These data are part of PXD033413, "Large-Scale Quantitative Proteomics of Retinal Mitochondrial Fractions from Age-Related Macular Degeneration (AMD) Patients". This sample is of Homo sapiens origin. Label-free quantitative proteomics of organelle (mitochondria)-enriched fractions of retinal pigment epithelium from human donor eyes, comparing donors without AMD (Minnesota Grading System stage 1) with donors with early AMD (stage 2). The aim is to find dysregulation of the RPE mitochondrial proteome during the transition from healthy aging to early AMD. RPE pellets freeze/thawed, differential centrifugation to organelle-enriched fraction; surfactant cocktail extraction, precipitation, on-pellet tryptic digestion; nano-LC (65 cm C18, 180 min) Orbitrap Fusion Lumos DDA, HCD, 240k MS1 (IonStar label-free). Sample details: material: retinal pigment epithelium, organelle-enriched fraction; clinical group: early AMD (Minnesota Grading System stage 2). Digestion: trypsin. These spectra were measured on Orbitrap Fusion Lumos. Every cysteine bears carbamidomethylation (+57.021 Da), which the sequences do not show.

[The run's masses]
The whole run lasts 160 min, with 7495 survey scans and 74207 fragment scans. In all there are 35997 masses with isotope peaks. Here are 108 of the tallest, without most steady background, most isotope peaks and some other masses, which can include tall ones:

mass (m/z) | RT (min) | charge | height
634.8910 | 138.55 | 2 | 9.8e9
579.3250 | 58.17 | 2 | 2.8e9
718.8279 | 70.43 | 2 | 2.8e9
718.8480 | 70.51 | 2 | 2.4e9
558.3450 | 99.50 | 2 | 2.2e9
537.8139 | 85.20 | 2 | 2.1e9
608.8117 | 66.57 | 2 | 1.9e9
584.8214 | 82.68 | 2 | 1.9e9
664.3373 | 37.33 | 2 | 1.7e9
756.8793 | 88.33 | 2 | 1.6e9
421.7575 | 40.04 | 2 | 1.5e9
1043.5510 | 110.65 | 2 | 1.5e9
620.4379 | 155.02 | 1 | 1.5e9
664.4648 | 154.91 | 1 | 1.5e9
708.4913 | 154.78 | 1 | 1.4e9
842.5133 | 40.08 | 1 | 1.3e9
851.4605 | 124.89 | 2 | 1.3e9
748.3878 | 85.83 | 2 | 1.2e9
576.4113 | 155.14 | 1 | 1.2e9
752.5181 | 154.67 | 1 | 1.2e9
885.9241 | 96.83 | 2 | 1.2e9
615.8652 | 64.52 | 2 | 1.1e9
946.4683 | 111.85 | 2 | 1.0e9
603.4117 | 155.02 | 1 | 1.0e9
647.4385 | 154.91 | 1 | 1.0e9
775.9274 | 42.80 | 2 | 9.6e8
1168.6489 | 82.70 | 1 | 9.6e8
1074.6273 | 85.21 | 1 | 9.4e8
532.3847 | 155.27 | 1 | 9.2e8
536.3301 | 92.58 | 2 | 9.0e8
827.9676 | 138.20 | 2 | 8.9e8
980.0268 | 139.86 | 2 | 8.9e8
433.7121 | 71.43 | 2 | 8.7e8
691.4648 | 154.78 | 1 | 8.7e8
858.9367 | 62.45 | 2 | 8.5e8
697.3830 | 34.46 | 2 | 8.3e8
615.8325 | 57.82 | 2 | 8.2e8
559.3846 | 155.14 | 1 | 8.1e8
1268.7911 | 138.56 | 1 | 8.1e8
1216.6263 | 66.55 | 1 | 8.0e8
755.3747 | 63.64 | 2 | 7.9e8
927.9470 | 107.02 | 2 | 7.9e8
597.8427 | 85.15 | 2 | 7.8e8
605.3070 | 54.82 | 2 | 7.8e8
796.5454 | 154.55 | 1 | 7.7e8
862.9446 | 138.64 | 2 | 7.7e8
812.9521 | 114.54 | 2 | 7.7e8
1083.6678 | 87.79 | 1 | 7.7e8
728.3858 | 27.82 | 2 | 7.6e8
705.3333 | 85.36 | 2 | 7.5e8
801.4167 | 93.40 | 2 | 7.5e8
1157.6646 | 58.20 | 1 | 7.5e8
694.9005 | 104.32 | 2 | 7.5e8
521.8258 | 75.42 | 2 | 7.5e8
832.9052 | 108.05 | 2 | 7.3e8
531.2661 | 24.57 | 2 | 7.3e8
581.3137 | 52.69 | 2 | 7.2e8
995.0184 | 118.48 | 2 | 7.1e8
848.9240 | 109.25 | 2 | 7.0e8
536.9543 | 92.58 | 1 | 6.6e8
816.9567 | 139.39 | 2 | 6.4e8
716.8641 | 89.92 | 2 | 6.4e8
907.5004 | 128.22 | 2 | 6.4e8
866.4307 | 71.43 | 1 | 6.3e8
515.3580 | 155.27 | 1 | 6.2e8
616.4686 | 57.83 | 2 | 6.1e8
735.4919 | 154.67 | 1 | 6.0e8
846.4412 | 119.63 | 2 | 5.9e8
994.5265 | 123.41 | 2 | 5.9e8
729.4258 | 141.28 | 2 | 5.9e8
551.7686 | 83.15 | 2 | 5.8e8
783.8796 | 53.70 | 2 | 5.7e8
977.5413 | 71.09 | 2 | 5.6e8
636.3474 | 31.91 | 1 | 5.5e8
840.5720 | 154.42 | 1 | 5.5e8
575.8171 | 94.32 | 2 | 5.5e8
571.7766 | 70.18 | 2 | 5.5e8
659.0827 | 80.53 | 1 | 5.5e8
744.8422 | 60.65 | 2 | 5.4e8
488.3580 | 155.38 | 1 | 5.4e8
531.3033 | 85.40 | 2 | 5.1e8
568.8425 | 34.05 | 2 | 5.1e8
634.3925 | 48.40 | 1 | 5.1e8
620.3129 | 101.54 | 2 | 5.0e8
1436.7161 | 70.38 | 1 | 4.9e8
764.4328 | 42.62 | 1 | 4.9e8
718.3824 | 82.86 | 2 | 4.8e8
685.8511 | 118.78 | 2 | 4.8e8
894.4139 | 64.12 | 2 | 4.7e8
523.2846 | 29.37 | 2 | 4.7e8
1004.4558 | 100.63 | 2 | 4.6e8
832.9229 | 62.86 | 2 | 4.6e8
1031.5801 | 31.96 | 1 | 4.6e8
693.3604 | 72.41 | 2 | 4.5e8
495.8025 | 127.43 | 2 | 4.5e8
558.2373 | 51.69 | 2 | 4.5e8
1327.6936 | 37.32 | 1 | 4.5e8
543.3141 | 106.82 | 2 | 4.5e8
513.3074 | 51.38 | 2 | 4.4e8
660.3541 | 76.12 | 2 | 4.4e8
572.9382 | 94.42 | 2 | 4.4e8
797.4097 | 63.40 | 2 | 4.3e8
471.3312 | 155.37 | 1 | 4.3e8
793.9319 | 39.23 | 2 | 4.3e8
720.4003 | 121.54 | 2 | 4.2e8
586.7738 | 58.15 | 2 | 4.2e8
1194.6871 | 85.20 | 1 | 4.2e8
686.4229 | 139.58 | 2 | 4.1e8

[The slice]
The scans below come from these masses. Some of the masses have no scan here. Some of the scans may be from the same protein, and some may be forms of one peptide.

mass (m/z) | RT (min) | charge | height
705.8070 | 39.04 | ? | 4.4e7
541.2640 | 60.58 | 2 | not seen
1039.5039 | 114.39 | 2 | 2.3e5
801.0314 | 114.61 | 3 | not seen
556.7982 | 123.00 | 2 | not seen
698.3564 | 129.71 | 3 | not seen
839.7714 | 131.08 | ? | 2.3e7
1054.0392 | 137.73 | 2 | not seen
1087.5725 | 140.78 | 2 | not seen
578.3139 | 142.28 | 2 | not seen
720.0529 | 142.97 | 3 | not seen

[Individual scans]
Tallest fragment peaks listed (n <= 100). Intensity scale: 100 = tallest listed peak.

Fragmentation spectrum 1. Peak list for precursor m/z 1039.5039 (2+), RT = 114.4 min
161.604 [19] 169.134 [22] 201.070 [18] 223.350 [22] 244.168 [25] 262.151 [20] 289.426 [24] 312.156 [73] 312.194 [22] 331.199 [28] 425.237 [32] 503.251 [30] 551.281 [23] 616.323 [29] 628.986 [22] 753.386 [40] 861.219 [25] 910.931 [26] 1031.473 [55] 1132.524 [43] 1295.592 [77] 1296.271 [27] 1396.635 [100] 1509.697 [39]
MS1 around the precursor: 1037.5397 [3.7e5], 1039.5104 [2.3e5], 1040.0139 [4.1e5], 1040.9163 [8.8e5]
Leading candidate: IGSPVDLTYTYDHLGDSPK (very high)
Source protein: NADH-ubiquinone oxidoreductase 75 kDa subunit, mitochondrial (NDUFS1, P28331)
Annotation: y2 244.168; int. PVD 312.156; y3 331.199; int. PVDL 425.237; y5 503.251; b6-H2O 551.281; y6 616.323; y7 753.386; y16^2 910.931; y9 1031.473; y10 1132.524; y11 1295.592; y12 1396.635; y13 1509.697

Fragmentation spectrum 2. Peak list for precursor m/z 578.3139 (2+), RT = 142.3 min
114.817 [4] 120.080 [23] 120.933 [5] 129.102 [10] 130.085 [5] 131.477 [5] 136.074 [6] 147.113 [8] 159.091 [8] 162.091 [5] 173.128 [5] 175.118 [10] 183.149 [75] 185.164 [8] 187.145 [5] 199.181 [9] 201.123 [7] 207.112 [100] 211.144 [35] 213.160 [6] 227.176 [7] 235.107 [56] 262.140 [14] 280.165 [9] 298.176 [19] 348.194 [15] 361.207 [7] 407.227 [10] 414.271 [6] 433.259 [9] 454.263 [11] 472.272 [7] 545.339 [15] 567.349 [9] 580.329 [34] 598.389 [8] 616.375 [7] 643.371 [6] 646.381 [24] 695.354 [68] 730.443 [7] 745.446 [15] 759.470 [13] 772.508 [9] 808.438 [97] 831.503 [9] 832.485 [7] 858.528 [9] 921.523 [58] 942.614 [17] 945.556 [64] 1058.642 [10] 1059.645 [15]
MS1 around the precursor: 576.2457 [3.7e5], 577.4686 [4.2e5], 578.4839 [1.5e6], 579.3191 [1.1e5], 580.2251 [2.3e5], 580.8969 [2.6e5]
Leading candidate: SFILDFMLR[Methyl] (high)
Source protein: Atlastin-3 (ATL3, Q6DD88) (or a close relative)
Annotation: imm. F 120.080; int. IL-CO 199.181; a2 207.112; int. IL 227.176; b2 235.107; b3 348.194; y3 433.259; y4 580.329; y5 695.354; y6 808.438; y7 921.523

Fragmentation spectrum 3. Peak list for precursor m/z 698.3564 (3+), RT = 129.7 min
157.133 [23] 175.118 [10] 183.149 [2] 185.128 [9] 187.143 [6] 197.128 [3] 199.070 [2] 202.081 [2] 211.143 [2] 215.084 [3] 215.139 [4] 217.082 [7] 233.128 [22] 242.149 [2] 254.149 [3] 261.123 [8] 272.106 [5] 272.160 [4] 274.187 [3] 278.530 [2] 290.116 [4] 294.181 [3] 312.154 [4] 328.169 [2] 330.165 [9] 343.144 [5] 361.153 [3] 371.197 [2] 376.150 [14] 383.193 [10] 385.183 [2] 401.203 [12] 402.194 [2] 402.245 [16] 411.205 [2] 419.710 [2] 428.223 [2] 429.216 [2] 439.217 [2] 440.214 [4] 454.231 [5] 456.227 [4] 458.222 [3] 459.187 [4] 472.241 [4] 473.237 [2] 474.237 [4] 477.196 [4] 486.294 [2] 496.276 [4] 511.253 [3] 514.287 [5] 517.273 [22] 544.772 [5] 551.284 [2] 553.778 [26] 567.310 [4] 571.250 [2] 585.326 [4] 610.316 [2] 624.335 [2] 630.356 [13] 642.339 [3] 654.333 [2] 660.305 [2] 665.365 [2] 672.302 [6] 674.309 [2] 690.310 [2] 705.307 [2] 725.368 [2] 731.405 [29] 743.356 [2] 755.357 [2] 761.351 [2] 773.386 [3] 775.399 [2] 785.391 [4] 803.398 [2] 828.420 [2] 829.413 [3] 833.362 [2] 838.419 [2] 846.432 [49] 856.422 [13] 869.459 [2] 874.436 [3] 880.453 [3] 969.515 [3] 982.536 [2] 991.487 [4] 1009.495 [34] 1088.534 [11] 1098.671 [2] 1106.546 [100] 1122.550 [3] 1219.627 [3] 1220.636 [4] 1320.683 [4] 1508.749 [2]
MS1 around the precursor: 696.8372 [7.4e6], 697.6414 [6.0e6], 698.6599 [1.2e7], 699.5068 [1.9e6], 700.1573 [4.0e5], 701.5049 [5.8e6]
Leading candidate: ALSEIAGMTLPYDTLDQVR (very high)
Source protein: NADH-ubiquinone oxidoreductase 75 kDa subunit, mitochondrial (NDUFS1, P28331)
Annotation: a2 157.133; y1 175.118; int. LP-CO 183.149; b2 185.128; int. TL-CO 187.143; int. TL-H2O 197.128; int. SE-H2O 199.070; int. LP 211.143; int. TL 215.139; int. SE 217.082; int. PY-CO 233.128; int. IAG 242.149; b3-H2O 254.149; int. PY 261.123; int. GMT-H2O 272.106; b3 272.160; y2 274.187; int. GMT 290.116; int. LSE-H2O 312.154; int. LSE 330.165; int. AGMT 361.153; int. PYD 376.150; b4-H2O 383.193; b4 401.203; y3 402.245; int. TLDQ 458.222; int. PYDT 477.196; a5 486.294; b5-H2O 496.276; b5 514.287; y4 517.273; y9-H2O^2 544.772; y9^2 553.778; b6-H2O 567.310; b6 585.326; y10^2 610.316; b7-H2O 624.335; y5 630.356; b7 642.339; int. PYDTLD 705.307; y6 731.405; b8 773.386; y7-H2O 828.420; y7-NH3 829.413; y15-NH3^2 838.419; y7 846.432; b9-H2O 856.422; b9 874.436; b10-H2O 969.515; y8-H2O 991.487; y8 1009.495; y9-H2O 1088.534; y9 1106.546; y10 1219.627; y10 isotope 1220.636; y11 1320.683; y13 1508.749

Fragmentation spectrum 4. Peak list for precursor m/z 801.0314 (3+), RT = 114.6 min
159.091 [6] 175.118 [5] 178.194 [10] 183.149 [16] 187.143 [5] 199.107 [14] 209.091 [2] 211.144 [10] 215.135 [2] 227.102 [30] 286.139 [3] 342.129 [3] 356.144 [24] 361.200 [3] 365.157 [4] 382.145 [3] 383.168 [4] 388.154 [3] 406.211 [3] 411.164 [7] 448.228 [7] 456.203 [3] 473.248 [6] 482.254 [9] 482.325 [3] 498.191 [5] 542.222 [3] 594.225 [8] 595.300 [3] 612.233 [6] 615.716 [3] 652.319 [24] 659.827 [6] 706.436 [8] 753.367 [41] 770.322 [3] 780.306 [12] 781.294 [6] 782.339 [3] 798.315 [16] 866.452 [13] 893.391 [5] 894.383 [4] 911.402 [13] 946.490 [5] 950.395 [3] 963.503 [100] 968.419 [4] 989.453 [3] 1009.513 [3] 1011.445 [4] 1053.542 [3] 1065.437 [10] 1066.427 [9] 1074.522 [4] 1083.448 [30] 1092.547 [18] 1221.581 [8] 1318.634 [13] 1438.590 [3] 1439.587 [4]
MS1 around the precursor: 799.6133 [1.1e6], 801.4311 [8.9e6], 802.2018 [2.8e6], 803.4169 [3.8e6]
Leading candidate: ESGHSNWLGDPEEPLTGFSWR (very high)
Source protein: Atlastin-3 (ATL3, Q6DD88)
Annotation: imm. W 159.091; y1 175.118; int. PL-CO 183.149; int. PE-CO 199.107; int. PE-H2O 209.091; int. PL 211.144; int. PE 227.102; int. LGD 286.139; int. DPE 342.129; int. PEE 356.144; y2 361.200; a4 383.168; b4 411.164; y3 448.228; b8^2 456.203; y8-H2O^2 473.248; y8^2 482.254; b5 498.191; b10^2 542.222; b6-H2O 594.225; y4 595.300; b6 612.233; y5 652.319; y11^2 659.827; y6 753.367; a7 770.322; b7-H2O 780.306; b7-NH3 781.294; b7 798.315; y7 866.452; b8-H2O 893.391; b8-NH3 894.383; b8 911.402; y8-NH3 946.490; b9-H2O 950.395; y8 963.503; b9 968.419; b10-H2O 1065.437; b10-NH3 1066.427; y9-H2O 1074.522; b10 1083.448; y9 1092.547; y10 1221.581; y11 1318.634; b13 1438.590; b13 isotope 1439.587

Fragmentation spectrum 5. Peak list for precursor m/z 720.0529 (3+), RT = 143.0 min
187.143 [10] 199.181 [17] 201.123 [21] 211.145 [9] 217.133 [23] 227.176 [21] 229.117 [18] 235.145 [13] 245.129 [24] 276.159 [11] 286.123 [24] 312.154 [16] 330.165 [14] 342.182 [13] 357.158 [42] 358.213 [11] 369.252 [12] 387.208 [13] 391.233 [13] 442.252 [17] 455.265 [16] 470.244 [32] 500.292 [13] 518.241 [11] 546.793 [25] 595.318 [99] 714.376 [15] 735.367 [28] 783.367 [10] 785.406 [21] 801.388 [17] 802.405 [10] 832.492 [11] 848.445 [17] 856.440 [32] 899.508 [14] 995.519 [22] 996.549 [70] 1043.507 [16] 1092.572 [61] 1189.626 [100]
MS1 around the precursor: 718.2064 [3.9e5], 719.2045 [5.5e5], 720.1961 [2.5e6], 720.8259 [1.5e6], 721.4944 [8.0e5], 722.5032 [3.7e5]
Leading candidate: ILMAAPGMAIPPFIMNTLEK (very high)
Source protein: Sideroflexin-1 (SFXN1, Q9H9B4)
Annotation: a2 199.181; int. IP 211.145; int. PF-CO 217.133; b2 227.176; int. PF 245.129; y2 276.159; int. PGM 286.123; int. PPF 342.182; int. APGM 357.158; b3 358.213; int. LMAA 387.208; int. IPPF 455.265; int. PGMAI 470.244; b5 500.292; y9^2 546.793; y10^2 595.318; precursor-NH3^3 714.376; y6 735.367; b8 785.406; y7 848.445; b9 856.440; y8 995.519; y9 1092.572; y10 1189.626

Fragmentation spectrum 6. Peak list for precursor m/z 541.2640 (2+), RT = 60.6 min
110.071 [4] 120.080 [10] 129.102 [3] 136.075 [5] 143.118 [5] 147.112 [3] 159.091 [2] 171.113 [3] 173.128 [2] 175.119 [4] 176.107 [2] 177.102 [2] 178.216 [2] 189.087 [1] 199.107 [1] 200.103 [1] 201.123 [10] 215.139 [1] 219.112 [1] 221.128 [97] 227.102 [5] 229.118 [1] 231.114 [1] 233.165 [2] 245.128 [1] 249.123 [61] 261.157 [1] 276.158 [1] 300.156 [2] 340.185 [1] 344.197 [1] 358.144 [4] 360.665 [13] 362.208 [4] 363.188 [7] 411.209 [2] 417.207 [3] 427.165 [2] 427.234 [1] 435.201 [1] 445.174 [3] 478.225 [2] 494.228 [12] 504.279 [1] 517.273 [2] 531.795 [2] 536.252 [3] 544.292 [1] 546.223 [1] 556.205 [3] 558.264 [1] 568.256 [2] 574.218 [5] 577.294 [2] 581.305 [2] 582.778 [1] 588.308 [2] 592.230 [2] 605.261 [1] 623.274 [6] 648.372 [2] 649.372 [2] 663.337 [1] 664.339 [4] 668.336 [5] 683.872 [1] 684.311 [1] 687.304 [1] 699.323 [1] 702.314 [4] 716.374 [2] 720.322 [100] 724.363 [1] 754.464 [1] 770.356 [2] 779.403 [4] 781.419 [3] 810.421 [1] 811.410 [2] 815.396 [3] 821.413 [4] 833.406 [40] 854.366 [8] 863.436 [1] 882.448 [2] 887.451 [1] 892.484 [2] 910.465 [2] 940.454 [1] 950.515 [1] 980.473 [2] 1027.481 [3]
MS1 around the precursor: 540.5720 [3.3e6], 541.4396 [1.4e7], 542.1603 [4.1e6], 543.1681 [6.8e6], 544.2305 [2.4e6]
Leading candidate: TFLPEMSEK (very high)
Source protein: NADH dehydrogenase [ubiquinone] 1 alpha subcomplex subunit 10, mitochondrial (NDUFA10, O95299)
Annotation: imm. F 120.080; y1-H2O 129.102; y1 147.112; int. PE-CO 199.107; a2 221.128; int. PE 227.102; b2-H2O 231.114; b2 249.123; y2 276.158; int. LPE 340.185; b3-H2O 344.197; int. PEM 358.144; y6^2 360.665; b3 362.208; y3 363.188; y7^2 417.207; int. PEMS 445.174; y4 494.228; int. PEMSE 574.218; b5 588.308; y5-H2O 605.261; y5 623.274; y6-H2O 702.314; y6 720.322; y7-H2O 815.396; y7 833.406; y8 980.473

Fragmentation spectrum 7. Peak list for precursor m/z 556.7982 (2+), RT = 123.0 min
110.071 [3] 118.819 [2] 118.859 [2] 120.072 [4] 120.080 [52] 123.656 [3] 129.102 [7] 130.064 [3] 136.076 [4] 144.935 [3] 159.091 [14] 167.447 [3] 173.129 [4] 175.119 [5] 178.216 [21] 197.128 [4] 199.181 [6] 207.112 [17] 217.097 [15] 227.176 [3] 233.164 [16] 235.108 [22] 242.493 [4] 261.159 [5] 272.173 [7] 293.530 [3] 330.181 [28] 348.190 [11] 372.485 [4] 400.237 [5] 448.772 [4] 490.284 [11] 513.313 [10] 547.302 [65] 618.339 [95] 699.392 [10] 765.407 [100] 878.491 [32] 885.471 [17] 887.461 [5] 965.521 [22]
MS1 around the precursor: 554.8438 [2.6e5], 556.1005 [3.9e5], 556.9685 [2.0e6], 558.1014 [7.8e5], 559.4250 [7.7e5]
Leading candidate: not identified

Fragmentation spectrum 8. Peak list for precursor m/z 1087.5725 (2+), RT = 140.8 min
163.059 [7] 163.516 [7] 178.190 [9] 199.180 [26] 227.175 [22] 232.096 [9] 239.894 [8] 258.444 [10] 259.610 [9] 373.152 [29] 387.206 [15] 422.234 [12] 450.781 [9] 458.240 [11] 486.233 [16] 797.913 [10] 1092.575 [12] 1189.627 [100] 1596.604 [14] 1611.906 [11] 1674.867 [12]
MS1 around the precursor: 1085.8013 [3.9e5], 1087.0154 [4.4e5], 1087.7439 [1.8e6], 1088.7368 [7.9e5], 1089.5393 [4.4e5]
Relative to scan 5, the neutral mass is about 15.99 Da heavier. Shared peaks include scan 5's b2, y9 and y10.
Leading candidate: ILMAAPGM[Oxidation]AIPPFIMNTLEK (low)
Source protein: Sideroflexin-1 (SFXN1, Q9H9B4), if the peptide is right
Annotation: a2 199.180; b2 227.175; int. APGM[Oxidation] 373.152; int. LMAA 387.206; y9 1092.575; y10 1189.627; y15 1674.867

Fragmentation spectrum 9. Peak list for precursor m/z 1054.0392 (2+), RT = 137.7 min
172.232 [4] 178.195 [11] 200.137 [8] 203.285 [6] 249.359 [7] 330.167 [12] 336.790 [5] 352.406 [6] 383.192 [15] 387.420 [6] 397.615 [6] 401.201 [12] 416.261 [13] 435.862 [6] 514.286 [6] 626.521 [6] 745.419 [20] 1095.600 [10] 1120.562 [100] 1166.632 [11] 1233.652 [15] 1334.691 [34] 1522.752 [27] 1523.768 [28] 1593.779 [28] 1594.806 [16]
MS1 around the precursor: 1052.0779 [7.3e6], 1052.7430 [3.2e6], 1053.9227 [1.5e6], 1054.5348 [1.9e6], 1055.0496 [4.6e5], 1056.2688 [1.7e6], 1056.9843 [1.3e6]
Leading candidate: ALSEIAGMTLPYDTLDQVR[Methyl] (very low)
Source protein: NADH-ubiquinone oxidoreductase 75 kDa subunit, mitochondrial (NDUFS1, P28331), if the peptide is right
Annotation: int. LSE 330.167; b4-H2O 383.192; b4 401.201; y3 416.261; b5 514.286; y6 745.419; y9 1120.562; y10 1233.652; y11 1334.691; y13 1522.752; y13 isotope 1523.768; y14 1593.779

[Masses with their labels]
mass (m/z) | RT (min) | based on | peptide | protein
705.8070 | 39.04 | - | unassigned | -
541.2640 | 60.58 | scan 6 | TFLPEMSEK | NDUFA10
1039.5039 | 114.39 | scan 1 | IGSPVDLTYTYDHLGDSPK | NDUFS1
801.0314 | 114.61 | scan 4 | ESGHSNWLGDPEEPLTGFSWR | ATL3
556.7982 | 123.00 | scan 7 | unassigned | -
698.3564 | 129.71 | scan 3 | ALSEIAGMTLPYDTLDQVR | NDUFS1
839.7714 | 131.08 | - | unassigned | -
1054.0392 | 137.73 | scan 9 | ALSEIAGMTLPYDTLDQVR[Methyl] (only a guess) | NDUFS1, if the peptide is right
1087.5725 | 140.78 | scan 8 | ILMAAPGM[Oxidation]AIPPFIMNTLEK (uncertain) | SFXN1, if the peptide is right
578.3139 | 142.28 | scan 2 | SFILDFMLR[Methyl] | ATL3 (or a close relative)
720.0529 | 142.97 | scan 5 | ILMAAPGMAIPPFIMNTLEK | SFXN1

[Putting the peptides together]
- Scans 1 and 3: 2 peptides of NADH-ubiquinone oxidoreductase 75 kDa subunit, mitochondrial (NDUFS1, P28331). These scans cover residues 432-450 and 625-643 of its 727 residues. Scan 9 may belong here too.
- Scans 2 and 4: 2 peptides of Atlastin-3 (ATL3, Q6DD88). These scans cover residues 74-82 and 89-109 of its 541 residues. 1 of the peptides could also come from a close relative.